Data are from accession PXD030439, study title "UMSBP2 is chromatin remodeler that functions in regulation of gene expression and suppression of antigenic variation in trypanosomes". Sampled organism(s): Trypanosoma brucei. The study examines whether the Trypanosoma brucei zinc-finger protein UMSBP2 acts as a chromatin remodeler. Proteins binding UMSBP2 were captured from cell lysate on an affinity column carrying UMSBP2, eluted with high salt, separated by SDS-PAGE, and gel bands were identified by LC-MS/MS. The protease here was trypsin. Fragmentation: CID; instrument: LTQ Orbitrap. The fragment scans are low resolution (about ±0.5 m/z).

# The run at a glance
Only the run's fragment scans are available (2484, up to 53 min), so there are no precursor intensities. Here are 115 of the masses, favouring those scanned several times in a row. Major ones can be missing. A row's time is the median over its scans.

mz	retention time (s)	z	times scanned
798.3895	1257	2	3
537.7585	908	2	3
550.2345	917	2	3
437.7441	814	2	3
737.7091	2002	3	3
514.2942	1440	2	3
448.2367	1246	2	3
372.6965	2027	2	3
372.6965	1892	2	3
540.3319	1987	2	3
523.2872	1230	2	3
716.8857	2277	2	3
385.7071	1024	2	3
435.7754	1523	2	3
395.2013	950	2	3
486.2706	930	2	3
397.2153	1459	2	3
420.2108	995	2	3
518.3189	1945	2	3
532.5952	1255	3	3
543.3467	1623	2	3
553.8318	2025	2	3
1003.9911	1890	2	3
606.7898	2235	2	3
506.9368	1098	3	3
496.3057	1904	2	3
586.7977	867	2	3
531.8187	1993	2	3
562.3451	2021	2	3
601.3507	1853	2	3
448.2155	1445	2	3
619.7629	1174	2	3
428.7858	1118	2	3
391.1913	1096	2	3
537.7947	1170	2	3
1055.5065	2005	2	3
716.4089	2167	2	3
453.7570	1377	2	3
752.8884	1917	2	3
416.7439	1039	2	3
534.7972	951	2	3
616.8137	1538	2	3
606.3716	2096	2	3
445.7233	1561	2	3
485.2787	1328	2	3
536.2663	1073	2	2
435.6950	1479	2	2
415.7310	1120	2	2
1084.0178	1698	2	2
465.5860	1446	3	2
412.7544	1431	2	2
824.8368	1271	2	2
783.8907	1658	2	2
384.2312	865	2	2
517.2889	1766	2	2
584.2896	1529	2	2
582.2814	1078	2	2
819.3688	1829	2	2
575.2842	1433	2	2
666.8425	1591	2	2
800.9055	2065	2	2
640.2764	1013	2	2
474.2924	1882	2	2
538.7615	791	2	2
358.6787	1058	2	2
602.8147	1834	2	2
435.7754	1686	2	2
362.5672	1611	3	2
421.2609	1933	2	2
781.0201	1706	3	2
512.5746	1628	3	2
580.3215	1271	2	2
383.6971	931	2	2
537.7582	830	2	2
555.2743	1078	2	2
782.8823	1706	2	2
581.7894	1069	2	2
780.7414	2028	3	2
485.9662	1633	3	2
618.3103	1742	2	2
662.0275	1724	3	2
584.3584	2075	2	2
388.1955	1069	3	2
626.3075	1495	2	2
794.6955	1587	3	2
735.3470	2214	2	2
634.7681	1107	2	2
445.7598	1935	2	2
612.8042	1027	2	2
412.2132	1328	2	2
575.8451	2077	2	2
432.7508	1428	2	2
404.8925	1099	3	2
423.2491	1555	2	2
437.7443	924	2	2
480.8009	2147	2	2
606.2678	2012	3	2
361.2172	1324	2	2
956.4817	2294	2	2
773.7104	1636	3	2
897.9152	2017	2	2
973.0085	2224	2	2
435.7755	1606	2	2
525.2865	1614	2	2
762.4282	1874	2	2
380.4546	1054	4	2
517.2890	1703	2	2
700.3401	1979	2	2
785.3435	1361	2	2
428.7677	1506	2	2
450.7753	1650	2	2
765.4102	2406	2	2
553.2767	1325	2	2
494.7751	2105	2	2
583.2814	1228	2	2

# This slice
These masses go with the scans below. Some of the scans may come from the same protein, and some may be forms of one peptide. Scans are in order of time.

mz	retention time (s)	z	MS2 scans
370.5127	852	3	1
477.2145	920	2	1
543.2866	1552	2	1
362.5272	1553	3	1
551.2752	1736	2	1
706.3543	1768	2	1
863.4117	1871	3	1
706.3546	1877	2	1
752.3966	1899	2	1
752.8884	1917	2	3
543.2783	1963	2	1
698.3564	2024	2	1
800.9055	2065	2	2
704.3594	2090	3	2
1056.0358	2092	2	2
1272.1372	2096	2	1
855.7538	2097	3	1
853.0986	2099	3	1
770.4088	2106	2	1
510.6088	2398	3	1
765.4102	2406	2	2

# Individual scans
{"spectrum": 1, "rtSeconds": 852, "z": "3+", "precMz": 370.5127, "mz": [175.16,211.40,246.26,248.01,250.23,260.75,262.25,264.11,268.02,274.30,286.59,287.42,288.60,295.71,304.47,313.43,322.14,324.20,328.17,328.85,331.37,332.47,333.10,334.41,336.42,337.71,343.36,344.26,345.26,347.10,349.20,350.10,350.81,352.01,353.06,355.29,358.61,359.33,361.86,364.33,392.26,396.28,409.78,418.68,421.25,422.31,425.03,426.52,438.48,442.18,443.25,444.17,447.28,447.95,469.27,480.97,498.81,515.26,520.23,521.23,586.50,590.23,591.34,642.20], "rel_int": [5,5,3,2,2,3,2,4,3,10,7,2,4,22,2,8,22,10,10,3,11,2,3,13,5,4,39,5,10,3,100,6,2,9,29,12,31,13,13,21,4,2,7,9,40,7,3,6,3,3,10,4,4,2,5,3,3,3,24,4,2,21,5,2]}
Best candidate: RGNDM[Oxidation]VM[Oxidation]VR (0.99)
Source protein: Aconitate hydratase (Tb10.61.2880, Q388J9)
Interpreted peaks: y1 175.16, y2 274.30, y3 421.25, y4 520.23, y5++ 334.41, b3 328.17, b4 443.25, b5 590.23, b5++ 295.71, b6++ 345.26, b7++ 418.68, y3 13C 422.31, b4 13C 444.17, y4 13C 521.23, b5 13C 591.34

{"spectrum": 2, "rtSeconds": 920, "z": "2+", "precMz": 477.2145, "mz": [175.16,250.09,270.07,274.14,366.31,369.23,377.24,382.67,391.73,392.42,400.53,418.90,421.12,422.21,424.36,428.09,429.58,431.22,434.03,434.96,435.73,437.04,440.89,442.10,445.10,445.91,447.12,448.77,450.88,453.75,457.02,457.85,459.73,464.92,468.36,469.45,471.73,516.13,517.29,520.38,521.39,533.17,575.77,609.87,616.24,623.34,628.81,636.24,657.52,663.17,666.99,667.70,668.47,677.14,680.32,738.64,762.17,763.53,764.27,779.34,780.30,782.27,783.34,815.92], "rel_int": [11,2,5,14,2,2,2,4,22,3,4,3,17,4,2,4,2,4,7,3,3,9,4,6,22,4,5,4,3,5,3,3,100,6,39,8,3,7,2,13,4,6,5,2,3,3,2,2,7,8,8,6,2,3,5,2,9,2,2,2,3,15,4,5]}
Compared with scan 1, this peptide measures about 156.10 Da lighter. The peaks in common include scan 1's y1, y2, y3 and y4. Shifted by that mass: that scan's b5 to 434.03 (b4 here).
Best candidate: GNDM[Oxidation]VM[Oxidation]VR (0.99)
Source protein: Aconitate hydratase (Tb10.61.2880, Q388J9)
Interpreted peaks: y1 175.16, y2 274.14, y3 421.12, y4 520.38, y5 666.99, y6 782.27, y6++ 391.73, b4 434.03, b5 533.17, b6 680.32, b7 779.34, y6-H2O 764.27, b3-NH3 270.07, b5-NH3 516.13, b6-NH3 663.17, b7-NH3 762.17, precursor-H2O++ 468.36, y3 13C 422.21, b5-NH3 13C 517.29, y4 13C 521.39, y6 13C 783.34

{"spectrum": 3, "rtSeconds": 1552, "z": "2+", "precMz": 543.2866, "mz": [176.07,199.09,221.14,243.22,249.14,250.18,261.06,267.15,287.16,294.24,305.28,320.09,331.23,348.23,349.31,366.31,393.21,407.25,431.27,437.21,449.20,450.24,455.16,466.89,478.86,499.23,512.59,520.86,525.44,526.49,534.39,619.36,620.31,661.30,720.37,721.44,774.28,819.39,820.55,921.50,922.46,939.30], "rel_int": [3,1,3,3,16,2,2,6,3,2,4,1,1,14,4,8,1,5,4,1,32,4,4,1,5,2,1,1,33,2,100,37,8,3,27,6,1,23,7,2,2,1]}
Best candidate: EHVTPDLFK (0.99)
Source protein: Aconitate hydratase (Tb10.61.2880, Q388J9)
Interpreted peaks: y3 407.25, y5 619.36, y6 720.37, y7 819.39, y8++ 478.86, b2 267.15, b3 366.31, b2-H2O 249.14, b3-H2O 348.23, b4-H2O 449.20, b6-H2O 661.30, precursor-H2O++ 534.39, y5 13C 620.31, y6 13C 721.44, y7 13C 820.55

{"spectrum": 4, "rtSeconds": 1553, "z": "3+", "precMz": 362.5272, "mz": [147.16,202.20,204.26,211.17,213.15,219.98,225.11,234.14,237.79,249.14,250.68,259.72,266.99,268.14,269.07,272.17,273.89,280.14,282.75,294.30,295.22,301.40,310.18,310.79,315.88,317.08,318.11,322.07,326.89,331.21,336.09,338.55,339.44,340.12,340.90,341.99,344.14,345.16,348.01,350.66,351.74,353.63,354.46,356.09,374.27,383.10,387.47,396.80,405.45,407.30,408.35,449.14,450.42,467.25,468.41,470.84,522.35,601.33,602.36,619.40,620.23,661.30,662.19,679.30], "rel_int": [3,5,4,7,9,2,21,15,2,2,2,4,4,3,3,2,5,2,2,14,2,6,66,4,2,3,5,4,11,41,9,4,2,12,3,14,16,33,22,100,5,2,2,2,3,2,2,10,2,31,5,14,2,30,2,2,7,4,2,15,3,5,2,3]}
Best candidate: EHVTPDLFK (0.99)
Source protein: Aconitate hydratase (Tb10.61.2880, Q388J9)
Interpreted peaks: y1 147.16, y2 294.30, y3 407.30, y4 522.35, y5 619.40, y5++ 310.18, b4 467.25, b4++ 234.14, b5++ 282.75, b6 679.30, b6++ 340.12, b7++ 396.80, b2-H2O 249.14, b4-H2O++ 225.11, b6-H2O++ 331.21, y3 13C 408.35, b4 13C 468.41, y5 13C 620.23

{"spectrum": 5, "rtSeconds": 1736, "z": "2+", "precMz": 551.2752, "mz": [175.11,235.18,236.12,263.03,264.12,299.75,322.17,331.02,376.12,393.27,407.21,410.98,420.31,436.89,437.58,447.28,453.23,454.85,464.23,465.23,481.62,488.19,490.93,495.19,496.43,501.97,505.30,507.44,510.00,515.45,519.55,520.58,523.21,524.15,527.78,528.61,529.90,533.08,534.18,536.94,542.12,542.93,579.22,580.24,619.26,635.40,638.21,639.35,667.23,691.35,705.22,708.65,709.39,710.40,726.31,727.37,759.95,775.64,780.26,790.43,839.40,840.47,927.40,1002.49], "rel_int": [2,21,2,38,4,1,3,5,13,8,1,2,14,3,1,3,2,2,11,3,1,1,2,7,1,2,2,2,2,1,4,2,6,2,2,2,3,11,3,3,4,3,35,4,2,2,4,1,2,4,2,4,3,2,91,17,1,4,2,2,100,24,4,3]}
Best candidate: VYIFDAAM[Oxidation]R (0.99)
Source protein: Aconitate hydratase (Tb10.61.2880, Q388J9)
Interpreted peaks: y1 175.11, y2 322.17, y3 393.27, y4 464.23, y5 579.22, y6 726.31, y7 839.40, y7++ 420.31, y8 1002.49, b2 263.03, b4 523.21, b5 638.21, b6 709.39, b7 780.26, b8 927.40, y4-NH3 447.28, b6-H2O 691.35, a2 235.18, b3 or y3-NH3 376.12, y4 13C 465.23, b4 13C 524.15, y5 13C 580.24, b5 13C 639.35, b6 13C 710.40, y6 13C 727.37, y7 13C 840.47

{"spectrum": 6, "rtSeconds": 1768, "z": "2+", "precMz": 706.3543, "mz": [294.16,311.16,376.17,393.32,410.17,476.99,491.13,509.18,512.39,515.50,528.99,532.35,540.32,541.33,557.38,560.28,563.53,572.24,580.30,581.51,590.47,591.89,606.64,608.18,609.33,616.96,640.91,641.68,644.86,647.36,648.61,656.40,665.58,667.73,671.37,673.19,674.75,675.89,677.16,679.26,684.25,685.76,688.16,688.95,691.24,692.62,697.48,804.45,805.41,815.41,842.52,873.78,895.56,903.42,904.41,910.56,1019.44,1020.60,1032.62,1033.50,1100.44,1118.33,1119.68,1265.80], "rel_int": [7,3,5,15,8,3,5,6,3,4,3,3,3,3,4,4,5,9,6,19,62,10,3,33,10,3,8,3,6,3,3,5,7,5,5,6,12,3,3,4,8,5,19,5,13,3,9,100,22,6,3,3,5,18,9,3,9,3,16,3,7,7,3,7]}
Best candidate: MTM[Oxidation]EVTPNVVFK (0.95)
Source protein: Aconitate hydratase (Tb10.61.2880, Q388J9)
Interpreted peaks: y2 294.16, y3 393.32, y7 804.45, y8 903.42, y9 1032.62, y10++ 590.47, y11++ 640.91, b4 509.18, b5 608.18, b9 1019.44, y3-NH3 376.17, y10-H2O++ 581.51, b4-H2O 491.13, b6-H2O 691.24, b10-H2O 1100.44, a5 580.30, precursor-H2O++ 697.48, b5 13C 609.33, y7 13C 805.41, y8 13C 904.41, b9 13C 1020.60, y9 13C 1033.50

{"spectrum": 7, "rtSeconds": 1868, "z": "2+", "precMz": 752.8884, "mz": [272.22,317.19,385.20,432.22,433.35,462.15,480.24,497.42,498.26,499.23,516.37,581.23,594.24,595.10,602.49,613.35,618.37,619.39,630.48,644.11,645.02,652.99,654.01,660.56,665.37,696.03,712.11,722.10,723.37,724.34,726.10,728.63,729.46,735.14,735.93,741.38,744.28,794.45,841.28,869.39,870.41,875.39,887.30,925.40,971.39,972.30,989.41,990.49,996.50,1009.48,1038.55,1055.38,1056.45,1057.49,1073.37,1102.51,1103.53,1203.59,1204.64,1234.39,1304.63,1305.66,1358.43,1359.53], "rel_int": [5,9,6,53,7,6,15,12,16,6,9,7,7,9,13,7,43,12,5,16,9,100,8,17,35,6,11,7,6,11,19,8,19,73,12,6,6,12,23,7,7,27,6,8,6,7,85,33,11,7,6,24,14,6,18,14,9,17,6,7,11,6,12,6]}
Best candidate: SITTLNEQWN[Deamidated]GLK (0.95)
Source protein: Aconitate hydratase (Tb10.61.2880, Q388J9)
Interpreted peaks: y3 317.19, y4 432.22, y5 618.37, y7 875.39, y8 989.41, y9 1102.51, y10 1203.59, y10++ 602.49, y11 1304.63, y11++ 652.99, b5 516.37, b8 887.30, b9 1073.37, y8-H2O 971.39, b4-H2O 385.20, b5-H2O 498.26, b6-NH3 613.35, b7-H2O 741.38, b8-H2O 869.39, b8-NH3 870.41, y4 13C 433.35, y5 13C 619.39, y8 13C 990.49, y9 13C 1103.53, y10 13C 1204.64, y11 13C 1305.66

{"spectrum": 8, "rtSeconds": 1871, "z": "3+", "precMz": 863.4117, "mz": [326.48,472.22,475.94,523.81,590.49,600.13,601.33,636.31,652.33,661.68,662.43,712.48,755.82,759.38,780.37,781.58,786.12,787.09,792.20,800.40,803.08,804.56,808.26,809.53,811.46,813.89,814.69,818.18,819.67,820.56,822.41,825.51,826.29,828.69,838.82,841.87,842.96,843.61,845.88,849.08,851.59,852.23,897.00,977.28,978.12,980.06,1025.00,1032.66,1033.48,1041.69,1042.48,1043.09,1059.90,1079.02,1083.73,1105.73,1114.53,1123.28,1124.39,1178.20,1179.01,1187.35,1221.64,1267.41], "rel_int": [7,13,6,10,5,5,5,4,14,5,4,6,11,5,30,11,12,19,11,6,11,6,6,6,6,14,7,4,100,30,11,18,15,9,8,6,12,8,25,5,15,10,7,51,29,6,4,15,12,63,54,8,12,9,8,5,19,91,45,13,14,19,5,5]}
Best candidate: GGTQYEWQESTYIHKPPYFEK (0.99)
Source protein: Aconitate hydratase (Tb10.61.2880, Q388J9)
Interpreted peaks: y6 780.37, y10++ 661.68, y12++ 755.82, y15++ 977.28, y16++ 1041.69, y17++ 1123.28, y18++ 1187.35, y19+++ 825.51, b6 636.31, b7 822.41, b11 1267.41, b18++ 1083.73, b20++ 1221.64, y16-H2O++ 1032.66, y18-H2O++ 1178.20, y13++ or y19-H2O+++ 819.67

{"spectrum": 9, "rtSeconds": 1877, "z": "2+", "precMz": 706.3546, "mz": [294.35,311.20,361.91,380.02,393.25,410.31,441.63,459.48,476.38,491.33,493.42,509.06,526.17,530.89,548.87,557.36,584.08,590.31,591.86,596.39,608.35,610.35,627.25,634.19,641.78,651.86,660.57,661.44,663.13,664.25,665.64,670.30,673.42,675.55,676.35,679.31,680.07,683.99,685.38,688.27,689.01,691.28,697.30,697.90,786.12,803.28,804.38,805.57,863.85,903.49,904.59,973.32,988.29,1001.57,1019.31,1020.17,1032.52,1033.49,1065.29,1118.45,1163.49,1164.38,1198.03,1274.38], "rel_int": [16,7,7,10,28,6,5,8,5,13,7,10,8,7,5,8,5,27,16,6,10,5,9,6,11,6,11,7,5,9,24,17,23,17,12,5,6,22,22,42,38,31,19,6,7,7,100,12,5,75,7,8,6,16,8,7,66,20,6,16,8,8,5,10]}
Same precursor as scan 6, but 2 min later. A modification may sit on another residue here, which would move the fragments between the two sites. The peaks in common include scan 6's b4, b5, b9, y3, y7, y8 and y9.
Best candidate: M[Oxidation]TMEVTPNVVFK (0.75); or MTM[Oxidation]EVTPNVVFK (0.20)
Same sequence; the site is what is uncertain.
Source protein: Aconitate hydratase (Tb10.61.2880, Q388J9)
Interpreted peaks for the leading candidate: y3 393.25, y7 804.38, y8 903.49, y9 1032.52, y10 1163.49, b3 380.02, b4 509.06, b5 608.35, b9 1019.31, b10 1118.45, y6-H2O 685.38, b5-H2O 590.31, b6-H2O 691.28, precursor-H2O++ 697.30, y7 13C 805.57, y8 13C 904.59, y9 13C 1033.49

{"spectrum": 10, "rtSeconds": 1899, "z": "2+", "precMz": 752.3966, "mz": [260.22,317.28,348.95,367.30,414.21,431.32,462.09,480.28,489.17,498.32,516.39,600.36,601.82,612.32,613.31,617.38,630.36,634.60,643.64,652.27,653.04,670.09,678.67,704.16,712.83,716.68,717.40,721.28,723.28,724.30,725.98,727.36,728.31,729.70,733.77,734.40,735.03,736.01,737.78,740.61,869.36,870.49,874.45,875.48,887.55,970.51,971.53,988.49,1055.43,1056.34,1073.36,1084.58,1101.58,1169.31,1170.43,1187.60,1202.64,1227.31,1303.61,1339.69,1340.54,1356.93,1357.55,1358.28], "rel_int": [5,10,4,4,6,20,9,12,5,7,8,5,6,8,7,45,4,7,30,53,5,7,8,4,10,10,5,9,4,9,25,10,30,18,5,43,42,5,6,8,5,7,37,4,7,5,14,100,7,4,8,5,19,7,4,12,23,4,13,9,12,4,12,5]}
Relative to scan 7, this peptide measures about 0.98 Da lighter. Shared peaks include scan 7's b5, b8 and y3.
Best candidate: SITTLNEQWNGLK (0.99)
Source protein: Aconitate hydratase (Tb10.61.2880, Q388J9)
Interpreted peaks: y2 260.22, y3 317.28, y4 431.32, y5 617.38, y7 874.45, y8 988.49, y9 1101.58, y10 1202.64, y10++ 601.82, y11 1303.61, y11++ 652.27, b5 516.39, b6 630.36, b8 887.55, b10 1187.60, b12 1357.55, y4-NH3 414.21, y5-NH3 600.36, y6-H2O 727.36, y8-H2O 970.51, y8-NH3 971.53, y9-NH3 1084.58, b5-H2O 498.32, b6-H2O 612.32, b8-H2O 869.36, b8-NH3 870.49, b12-H2O 1339.69, y7 13C 875.48

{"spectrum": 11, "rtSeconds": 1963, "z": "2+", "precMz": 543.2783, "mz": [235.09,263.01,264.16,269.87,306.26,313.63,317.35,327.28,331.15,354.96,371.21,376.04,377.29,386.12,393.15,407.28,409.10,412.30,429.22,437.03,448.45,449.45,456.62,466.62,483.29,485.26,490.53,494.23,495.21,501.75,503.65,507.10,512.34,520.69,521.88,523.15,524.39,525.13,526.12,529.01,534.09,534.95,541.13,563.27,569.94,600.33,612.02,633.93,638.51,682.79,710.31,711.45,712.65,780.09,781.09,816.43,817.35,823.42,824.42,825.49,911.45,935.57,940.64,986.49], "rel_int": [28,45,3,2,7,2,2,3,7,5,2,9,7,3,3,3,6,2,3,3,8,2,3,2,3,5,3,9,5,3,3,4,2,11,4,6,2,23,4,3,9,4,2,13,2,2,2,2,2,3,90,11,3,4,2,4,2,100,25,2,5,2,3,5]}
Against scan 5, this peptide measures about 15.99 Da lighter. Shared peaks include that scan's b2 and b5. Shifted by that mass: that scan's b8 to 911.45, y2 to 306.26, y3 to 377.29, y4 to 448.45, y5 to 563.27.
Best candidate: VYIFDAAMR (0.99)
Source protein: Aconitate hydratase (Tb10.61.2880, Q388J9)
Interpreted peaks: y2 306.26, y3 377.29, y4 448.45, y5 563.27, y6 710.31, y7 823.42, y8 986.49, y8++ 494.23, b2 263.01, b3 376.04, b5 638.51, b8 911.45, a2 235.09, precursor-H2O++ 534.09, y4 13C 449.45, y6 13C 711.45, y7 13C 824.42

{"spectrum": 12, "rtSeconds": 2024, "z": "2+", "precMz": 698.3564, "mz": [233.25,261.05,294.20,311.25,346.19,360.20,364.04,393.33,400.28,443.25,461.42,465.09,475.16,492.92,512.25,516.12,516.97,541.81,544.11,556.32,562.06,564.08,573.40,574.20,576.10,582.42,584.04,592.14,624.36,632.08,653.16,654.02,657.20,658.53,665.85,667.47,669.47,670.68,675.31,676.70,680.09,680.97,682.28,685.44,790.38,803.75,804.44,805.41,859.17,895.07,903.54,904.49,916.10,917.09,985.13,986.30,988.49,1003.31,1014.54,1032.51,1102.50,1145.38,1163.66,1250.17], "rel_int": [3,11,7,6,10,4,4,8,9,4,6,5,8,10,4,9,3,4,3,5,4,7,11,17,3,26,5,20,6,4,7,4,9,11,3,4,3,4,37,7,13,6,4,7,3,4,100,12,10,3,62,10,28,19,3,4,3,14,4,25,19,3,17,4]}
Relative to scan 6, this peptide measures about 16.00 Da lighter. Recurring here: that scan's y2, y3, y7, y8 and y9. Moved by the same mass, divided by the ion's charge: that scan's b4 to 492.92, b5 to 592.14, b9 to 1003.31, y10++ to 582.42.
Best candidate: MTMEVTPNVVFK (0.99)
Source protein: Aconitate hydratase (Tb10.61.2880, Q388J9)
Interpreted peaks: y2 294.20, y3 393.33, y7 804.44, y8 903.54, y9 1032.51, y10 1163.66, y10++ 582.42, b2 233.25, b3 364.04, b4 492.92, b5 592.14, b7 790.38, b9 1003.31, b10 1102.50, y6-H2O 685.44, y9-H2O 1014.54, y10-H2O++ 573.40, b3-H2O 346.19, b4-H2O 475.16, b5-H2O 574.20, b6-H2O 675.31, b9-NH3 986.30, a4 465.09, a5 564.08, y7 13C 805.41

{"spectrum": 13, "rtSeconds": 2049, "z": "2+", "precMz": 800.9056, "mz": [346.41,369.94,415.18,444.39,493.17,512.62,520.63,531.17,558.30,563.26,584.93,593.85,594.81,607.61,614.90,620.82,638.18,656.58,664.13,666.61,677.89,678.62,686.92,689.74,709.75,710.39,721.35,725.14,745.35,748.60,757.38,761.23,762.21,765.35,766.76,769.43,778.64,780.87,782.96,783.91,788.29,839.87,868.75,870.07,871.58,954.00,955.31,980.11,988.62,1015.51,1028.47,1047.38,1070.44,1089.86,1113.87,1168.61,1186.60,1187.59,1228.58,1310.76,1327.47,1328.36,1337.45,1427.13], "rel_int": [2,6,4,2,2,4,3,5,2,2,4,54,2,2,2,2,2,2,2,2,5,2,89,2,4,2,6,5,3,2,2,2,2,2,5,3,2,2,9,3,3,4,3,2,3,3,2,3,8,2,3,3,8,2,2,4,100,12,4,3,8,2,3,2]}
Best candidate: DIWPTNDEVSAVVR (0.99)
Source protein: Aconitate hydratase (Tb10.61.2880, Q388J9)
Interpreted peaks: y5 531.17, y9 988.62, y11 1186.60, y11++ 593.85, y12++ 686.92, b3 415.18, b9 1070.44, b11 1228.58, b12 1327.47, y11-H2O 1168.61, b6-NH3 710.39, y11 13C 1187.59, b12 13C 1328.36

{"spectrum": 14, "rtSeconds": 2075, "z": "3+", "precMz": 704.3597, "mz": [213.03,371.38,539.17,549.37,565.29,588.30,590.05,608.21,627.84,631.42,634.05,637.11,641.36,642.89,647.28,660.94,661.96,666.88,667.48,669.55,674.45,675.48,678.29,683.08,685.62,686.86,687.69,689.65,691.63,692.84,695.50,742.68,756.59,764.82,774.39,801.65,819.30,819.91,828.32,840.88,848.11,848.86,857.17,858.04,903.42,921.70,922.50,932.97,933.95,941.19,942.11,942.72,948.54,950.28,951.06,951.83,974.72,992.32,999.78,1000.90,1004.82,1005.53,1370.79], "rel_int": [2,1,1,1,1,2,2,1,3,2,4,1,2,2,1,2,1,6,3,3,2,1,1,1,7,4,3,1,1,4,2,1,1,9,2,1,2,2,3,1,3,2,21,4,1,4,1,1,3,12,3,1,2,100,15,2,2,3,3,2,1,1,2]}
Best candidate: IVGEGQTGPFTIHWPTNEK (0.99)
Source protein: Aconitate hydratase (Tb10.61.2880, Q388J9)
Interpreted peaks: y6 774.39, y13++ 764.82, y14++ 828.32, y15++ 857.17, y16++ 921.70, y17++ 950.28, y18++ 999.78, y18+++ 666.88, b13++ 669.55, y15-H2O++ 848.11, y17-H2O++ 941.19, b7-H2O 667.48

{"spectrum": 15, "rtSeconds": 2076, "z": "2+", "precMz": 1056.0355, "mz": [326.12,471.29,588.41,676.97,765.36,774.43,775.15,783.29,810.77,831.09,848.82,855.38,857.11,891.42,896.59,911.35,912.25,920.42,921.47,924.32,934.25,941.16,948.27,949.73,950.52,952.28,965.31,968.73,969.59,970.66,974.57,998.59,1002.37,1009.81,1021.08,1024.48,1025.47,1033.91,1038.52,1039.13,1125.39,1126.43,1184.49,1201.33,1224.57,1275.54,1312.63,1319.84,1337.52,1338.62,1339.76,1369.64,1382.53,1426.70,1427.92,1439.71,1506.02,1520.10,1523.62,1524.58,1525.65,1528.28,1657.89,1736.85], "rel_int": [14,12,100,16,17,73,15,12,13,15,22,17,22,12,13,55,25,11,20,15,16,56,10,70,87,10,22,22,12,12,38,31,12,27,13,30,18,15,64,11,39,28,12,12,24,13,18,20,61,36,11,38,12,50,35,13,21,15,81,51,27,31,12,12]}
The same neutral mass as scan 14, at another charge and at about the same time. Recurring here: that scan's y6, y15++ and y16++.
Best candidate: IVGEGQTGPFTIHWPTNEK (0.99)
Source protein: Aconitate hydratase (Tb10.61.2880, Q388J9)
Interpreted peaks: y5 588.41, y6 774.43, y7 911.35, y8 1024.48, y9 1125.39, y11 1369.64, y12 1426.70, y15++ 857.11, y16++ 921.47, y17++ 949.73, b13 1337.52, b14 1523.62, y7 13C 912.25, y8 13C 1025.47, y9 13C 1126.43, b13 13C 1338.62, b14 13C 1524.58

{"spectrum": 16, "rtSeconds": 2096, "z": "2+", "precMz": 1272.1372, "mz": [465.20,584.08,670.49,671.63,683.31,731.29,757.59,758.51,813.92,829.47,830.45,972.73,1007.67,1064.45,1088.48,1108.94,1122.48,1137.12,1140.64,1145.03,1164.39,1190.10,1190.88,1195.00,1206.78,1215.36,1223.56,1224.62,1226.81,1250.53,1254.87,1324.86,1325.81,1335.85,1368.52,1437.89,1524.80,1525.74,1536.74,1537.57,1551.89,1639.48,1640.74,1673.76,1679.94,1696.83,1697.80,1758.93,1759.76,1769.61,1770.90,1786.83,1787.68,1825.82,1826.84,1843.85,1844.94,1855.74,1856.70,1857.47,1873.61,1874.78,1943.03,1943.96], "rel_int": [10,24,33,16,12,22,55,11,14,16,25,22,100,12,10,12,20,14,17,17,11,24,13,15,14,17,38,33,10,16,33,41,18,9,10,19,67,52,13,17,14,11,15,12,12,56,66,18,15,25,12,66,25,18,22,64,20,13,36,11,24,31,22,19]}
Best candidate: NAAC[Carbamidomethyl]LAVFGDSITTDHISPAGNIAK (0.99)
Source protein: Aconitate hydratase (Tb10.61.2880, Q388J9)
Interpreted peaks: y7 670.49, y8 757.59, y11 1122.48, y12 1223.56, y13 1324.86, y14 1437.89, y15 1524.80, y17 1696.83, y18 1843.85, y19 1943.03, y24++ 1215.36, b15 1536.74, b16 1673.76, b17 1786.83, y18-H2O 1825.82, y18-NH3 1826.84, b6-NH3 584.08, b7-NH3 683.31, b8-H2O 829.47, b8-NH3 830.45, b11-H2O 1088.48, b18-H2O 1855.74, y10 or y20++ 1007.67, y7 13C 671.63, y8 13C 758.51, y12 13C 1224.62, y13 13C 1325.81, y15 13C 1525.74, y17 13C 1697.80, b17 13C 1787.68, y18 13C 1844.94, y19 13C 1943.96

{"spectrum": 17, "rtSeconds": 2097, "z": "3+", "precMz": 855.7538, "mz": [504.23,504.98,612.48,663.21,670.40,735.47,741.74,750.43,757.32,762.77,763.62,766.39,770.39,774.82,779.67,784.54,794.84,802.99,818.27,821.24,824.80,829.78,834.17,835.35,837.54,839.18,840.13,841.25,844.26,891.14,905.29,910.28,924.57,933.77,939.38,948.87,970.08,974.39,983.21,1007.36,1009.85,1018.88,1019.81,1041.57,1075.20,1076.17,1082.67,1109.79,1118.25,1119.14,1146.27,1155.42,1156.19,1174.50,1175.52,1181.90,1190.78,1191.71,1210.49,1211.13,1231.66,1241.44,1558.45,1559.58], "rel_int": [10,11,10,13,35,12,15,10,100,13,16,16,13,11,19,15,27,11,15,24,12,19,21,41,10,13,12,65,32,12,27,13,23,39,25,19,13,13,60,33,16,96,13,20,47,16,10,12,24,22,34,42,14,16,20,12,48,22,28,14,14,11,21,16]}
Relative to scan 16, this peptide measures about 21.98 Da heavier. The peaks in common include that scan's y7 and y8. Moved by the same mass: scan 16's b15 to 1558.45.
Best candidate: NAAC[Carbamidomethyl]LAVFGDSITTDHISPAGNIAK and a sodium ion in place of a proton (+21.982 Da), position not fixed by the fragments (0.90)
Source protein: Aconitate hydratase (Tb10.61.2880, Q388J9)
Interpreted peaks: y7 670.40, y8 757.32, y10 1007.36, y10++ 504.23, y15++ 762.77, y18++ 933.77, y19++ 983.21, y20++ 1018.88, y21++ 1075.20, y22++ 1155.42, y23++ 1190.78, b12 1241.44, b15 1558.45, b15++ 779.67, b17++ 905.29, b22++ 1118.25, b23++ 1174.50, b24++ 1210.49, b18-H2O++ 939.38, y12++ or b12-H2O++ 612.48, b15 13C 1559.58

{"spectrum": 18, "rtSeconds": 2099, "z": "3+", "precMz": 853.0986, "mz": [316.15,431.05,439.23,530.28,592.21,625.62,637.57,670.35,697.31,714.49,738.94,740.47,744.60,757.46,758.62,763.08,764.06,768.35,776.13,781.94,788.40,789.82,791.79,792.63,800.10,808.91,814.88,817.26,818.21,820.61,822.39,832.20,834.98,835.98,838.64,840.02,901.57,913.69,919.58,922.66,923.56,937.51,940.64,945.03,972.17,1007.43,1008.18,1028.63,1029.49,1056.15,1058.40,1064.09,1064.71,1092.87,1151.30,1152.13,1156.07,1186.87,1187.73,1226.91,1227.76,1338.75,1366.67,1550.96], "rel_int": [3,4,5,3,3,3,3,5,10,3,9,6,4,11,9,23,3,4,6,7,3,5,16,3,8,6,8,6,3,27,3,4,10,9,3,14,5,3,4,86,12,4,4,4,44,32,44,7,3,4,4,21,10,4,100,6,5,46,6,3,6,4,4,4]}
Best candidate: NAAC[Propionamide]LAVFGDSITTDHISPAGNIAK (0.40); or something unlisted (0.60)
Source protein: Aconitate hydratase (Tb10.61.2880, Q388J9), if the peptide is right
Interpreted peaks: y7 670.35, y8 757.46, y15++ 763.08, y16++ 820.61, y18++ 922.66, y19++ 972.17, y21++ 1064.09, y22++ 1151.30, y23++ 1186.87, y23+++ 791.79, b4 431.05, b7 714.49, b15++ 776.13, b20++ 1028.63, y8-NH3 740.47, y17-H2O++ 840.02, b7-NH3 697.31, y10 or y20++ 1007.43

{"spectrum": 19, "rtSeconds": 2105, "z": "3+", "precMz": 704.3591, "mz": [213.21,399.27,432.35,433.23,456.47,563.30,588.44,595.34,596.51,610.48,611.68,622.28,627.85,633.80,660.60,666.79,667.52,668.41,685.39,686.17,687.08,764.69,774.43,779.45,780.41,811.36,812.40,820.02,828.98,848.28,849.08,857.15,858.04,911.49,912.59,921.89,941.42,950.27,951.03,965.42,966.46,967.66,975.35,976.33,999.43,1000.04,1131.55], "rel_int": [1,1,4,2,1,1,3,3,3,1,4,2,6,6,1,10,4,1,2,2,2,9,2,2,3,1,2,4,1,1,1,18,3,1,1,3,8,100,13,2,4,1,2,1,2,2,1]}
Same precursor as scan 14. Recurring here: scan 14's y13++, y15++, y17++, y18++ and y18+++.
Best candidate: IVGEGQTGPFTIHWPTNEK (0.99)
Source protein: Aconitate hydratase (Tb10.61.2880, Q388J9)
Interpreted peaks: y5 588.44, y13++ 764.69, y15++ 857.15, y17++ 950.27, y17+++ 633.80, y18++ 999.43, y18+++ 666.79, y17-NH3++ or y17-H2O++ 941.42

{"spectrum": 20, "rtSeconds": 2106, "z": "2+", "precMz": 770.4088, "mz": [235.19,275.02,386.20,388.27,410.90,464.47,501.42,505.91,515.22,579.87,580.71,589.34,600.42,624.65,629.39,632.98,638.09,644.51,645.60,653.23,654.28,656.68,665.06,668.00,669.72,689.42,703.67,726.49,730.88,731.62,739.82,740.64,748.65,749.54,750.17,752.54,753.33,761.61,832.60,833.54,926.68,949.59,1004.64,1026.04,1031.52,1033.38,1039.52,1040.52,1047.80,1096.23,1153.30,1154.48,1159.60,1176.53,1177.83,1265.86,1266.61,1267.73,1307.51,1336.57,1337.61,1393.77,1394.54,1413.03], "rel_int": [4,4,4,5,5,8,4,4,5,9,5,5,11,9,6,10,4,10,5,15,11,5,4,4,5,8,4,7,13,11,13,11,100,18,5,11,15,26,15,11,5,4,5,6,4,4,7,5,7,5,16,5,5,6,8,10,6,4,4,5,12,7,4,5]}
Best candidate: YAEENTPLVILAGK plus a sodium ion in place of a proton (+21.982 Da), site not determined (0.90)
Source protein: Aconitate hydratase (Tb10.61.2880, Q388J9)
Interpreted peaks: y3 275.02, y4 388.27, y5 501.42, y6 600.42, y12++ 653.23, b2 235.19, b3 386.20, b4 515.22, b5 629.39, b9 1039.52, b11 1265.86, b12 1336.57, b13 1393.77, y12-H2O++ 644.51, precursor-H2O++ 761.61, b9 13C 1040.52

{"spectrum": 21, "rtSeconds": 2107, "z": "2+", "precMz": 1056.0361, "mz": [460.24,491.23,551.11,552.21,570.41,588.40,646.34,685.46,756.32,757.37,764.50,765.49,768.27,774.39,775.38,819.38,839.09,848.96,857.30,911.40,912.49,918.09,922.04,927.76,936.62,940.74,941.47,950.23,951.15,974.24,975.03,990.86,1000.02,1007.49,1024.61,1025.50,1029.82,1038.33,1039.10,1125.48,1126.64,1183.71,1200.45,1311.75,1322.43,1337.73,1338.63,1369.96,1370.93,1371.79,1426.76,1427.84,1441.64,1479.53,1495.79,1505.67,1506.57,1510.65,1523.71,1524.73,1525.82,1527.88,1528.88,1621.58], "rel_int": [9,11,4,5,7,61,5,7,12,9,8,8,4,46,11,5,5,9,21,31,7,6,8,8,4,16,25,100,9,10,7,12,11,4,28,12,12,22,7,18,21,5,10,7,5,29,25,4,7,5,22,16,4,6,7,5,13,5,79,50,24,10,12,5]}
Same neutral mass as scan 14, in a different charge state. Shared peaks include that scan's y6, y13++, y15++ and y17++.
Best candidate: IVGEGQTGPFTIHWPTNEK (0.99)
Source protein: Aconitate hydratase (Tb10.61.2880, Q388J9)
Interpreted peaks: y4 491.23, y5 588.40, y6 774.39, y7 911.40, y8 1024.61, y9 1125.48, y12 1426.76, y13 1527.88, y13++ 764.50, y15++ 857.30, y17++ 950.23, b12 1200.45, b13 1337.73, b14 1523.71, y5-H2O 570.41, y6-H2O 756.32, y8-NH3 1007.49, y13-NH3 1510.65, b12-NH3 1183.71, b14-H2O 1505.67, a14 1495.79, y6 13C 775.38, y7 13C 912.49, y8 13C 1025.50, b13 13C 1338.63, y12 13C 1427.84, b14 13C 1524.73, y13 13C 1528.88

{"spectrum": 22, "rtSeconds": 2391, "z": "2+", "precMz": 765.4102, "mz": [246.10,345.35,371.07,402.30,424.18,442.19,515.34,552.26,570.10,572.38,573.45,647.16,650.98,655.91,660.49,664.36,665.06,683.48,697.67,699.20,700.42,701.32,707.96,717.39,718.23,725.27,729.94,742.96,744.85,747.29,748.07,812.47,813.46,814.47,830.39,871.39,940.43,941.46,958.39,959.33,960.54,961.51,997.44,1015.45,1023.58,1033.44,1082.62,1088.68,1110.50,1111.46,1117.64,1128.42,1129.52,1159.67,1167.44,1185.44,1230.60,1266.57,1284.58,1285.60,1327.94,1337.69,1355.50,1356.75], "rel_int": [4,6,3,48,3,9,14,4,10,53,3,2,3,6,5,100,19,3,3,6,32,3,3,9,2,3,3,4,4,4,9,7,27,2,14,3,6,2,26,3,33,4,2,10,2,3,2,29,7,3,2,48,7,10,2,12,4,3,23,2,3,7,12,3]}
Best candidate: DSPAAQFLQGLGVAR (0.99)
Source protein: Aconitate hydratase (Tb10.61.2880, Q388J9)
Interpreted peaks: y2 246.10, y3 345.35, y4 402.30, y5 515.34, y6 572.38, y7 700.42, y8 813.46, y9 960.54, y10 1088.68, y11 1159.67, y12 1230.60, y13++ 664.36, y14++ 707.96, b4 371.07, b5 442.19, b6 570.10, b7 717.39, b8 830.39, b9 958.39, b10 1015.45, b11 1128.42, b12 1185.44, b13 1284.58, b5-H2O 424.18, b6-H2O 552.26, b7-H2O 699.20, b8-H2O 812.47, b9-H2O 940.43, b10-H2O 997.44, b11-H2O 1110.50, b12-H2O 1167.44, b13-H2O 1266.57, b14-H2O 1337.69, y6 13C 573.45, y7 13C 701.32, b7 13C 718.23, y8 13C 814.47, b9 13C 959.33, y9 13C 961.51, b11 13C 1129.52, b13 13C 1285.60

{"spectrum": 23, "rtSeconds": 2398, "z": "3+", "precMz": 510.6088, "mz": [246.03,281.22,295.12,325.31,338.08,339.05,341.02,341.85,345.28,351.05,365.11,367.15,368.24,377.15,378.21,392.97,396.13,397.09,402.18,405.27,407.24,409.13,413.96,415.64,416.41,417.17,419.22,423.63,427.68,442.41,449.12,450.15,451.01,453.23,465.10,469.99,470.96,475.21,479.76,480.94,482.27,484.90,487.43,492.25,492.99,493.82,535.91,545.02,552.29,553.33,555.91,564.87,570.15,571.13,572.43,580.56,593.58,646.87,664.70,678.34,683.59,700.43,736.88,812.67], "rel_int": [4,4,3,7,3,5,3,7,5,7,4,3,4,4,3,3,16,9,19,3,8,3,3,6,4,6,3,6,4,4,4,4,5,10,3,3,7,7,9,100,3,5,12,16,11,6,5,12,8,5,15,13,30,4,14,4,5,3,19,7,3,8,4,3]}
Same neutral mass as scan 22, in a different charge state and at about the same time. Recurring here: scan 22's b6, y3, y4, y6, y7 and y13++.
Best candidate: DSPAAQFLQGLGVAR (0.99)
Source protein: Aconitate hydratase (Tb10.61.2880, Q388J9)
Interpreted peaks: y3 345.28, y4 402.18, y6 572.43, y7 700.43, y9++ 480.94, y10++ 545.02, y13++ 664.70, b6 570.15, b9++ 479.76, b11++ 564.87, b11-H2O++ 555.91, b6 13C 571.13

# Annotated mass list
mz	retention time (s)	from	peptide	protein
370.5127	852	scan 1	RGNDM[Oxidation]VM[Oxidation]VR	Aconitate hydratase (Q388J9)
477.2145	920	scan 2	GNDM[Oxidation]VM[Oxidation]VR	Aconitate hydratase (Q388J9)
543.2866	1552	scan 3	EHVTPDLFK	Aconitate hydratase (Q388J9)
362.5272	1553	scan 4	EHVTPDLFK	Aconitate hydratase (Q388J9)
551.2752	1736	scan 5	VYIFDAAM[Oxidation]R	Aconitate hydratase (Q388J9)
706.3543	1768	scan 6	MTM[Oxidation]EVTPNVVFK	Aconitate hydratase (Q388J9)
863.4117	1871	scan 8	GGTQYEWQESTYIHKPPYFEK	Aconitate hydratase (Q388J9)
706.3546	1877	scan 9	M[Oxidation]TMEVTPNVVFK (site uncertain)	Aconitate hydratase (Q388J9)
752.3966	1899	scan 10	SITTLNEQWNGLK	Aconitate hydratase (Q388J9)
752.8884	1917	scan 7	SITTLNEQWN[Deamidated]GLK	Aconitate hydratase (Q388J9)
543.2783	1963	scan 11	VYIFDAAMR	Aconitate hydratase (Q388J9)
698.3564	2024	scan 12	MTMEVTPNVVFK	Aconitate hydratase (Q388J9)
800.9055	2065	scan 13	DIWPTNDEVSAVVR	Aconitate hydratase (Q388J9)
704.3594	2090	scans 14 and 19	IVGEGQTGPFTIHWPTNEK	Aconitate hydratase (Q388J9)
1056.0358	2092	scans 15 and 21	IVGEGQTGPFTIHWPTNEK	Aconitate hydratase (Q388J9)
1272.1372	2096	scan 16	NAAC[Carbamidomethyl]LAVFGDSITTDHISPAGNIAK	Aconitate hydratase (Q388J9)
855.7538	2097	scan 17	NAAC[Carbamidomethyl]LAVFGDSITTDHISPAGNIAK, carrying a sodium ion in place of a proton (+21.982 Da) at an undetermined site	Aconitate hydratase (Q388J9)
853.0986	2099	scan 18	NAAC[Propionamide]LAVFGDSITTDHISPAGNIAK (only a guess)	Aconitate hydratase (Q388J9), if the peptide is right
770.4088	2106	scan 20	YAEENTPLVILAGK + a sodium ion in place of a proton (+21.982 Da) (site open)	Aconitate hydratase (Q388J9)
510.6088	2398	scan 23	DSPAAQFLQGLGVAR	Aconitate hydratase (Q388J9)
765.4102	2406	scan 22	DSPAAQFLQGLGVAR	Aconitate hydratase (Q388J9)

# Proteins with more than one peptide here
- Scans 1, 2, 3, 4, 5, 6, 7, 8, 9, 10, 11, 12, 13, 14, 15, 16, 17, 19, 20, 21, 22 and 23: 12 peptides of Aconitate hydratase (Tb10.61.2880, Q388J9). These scans cover residues 592-614, 619-631, 634-706, 716-724 and 736-777 of its 897 residues. Scan 18 may belong here too.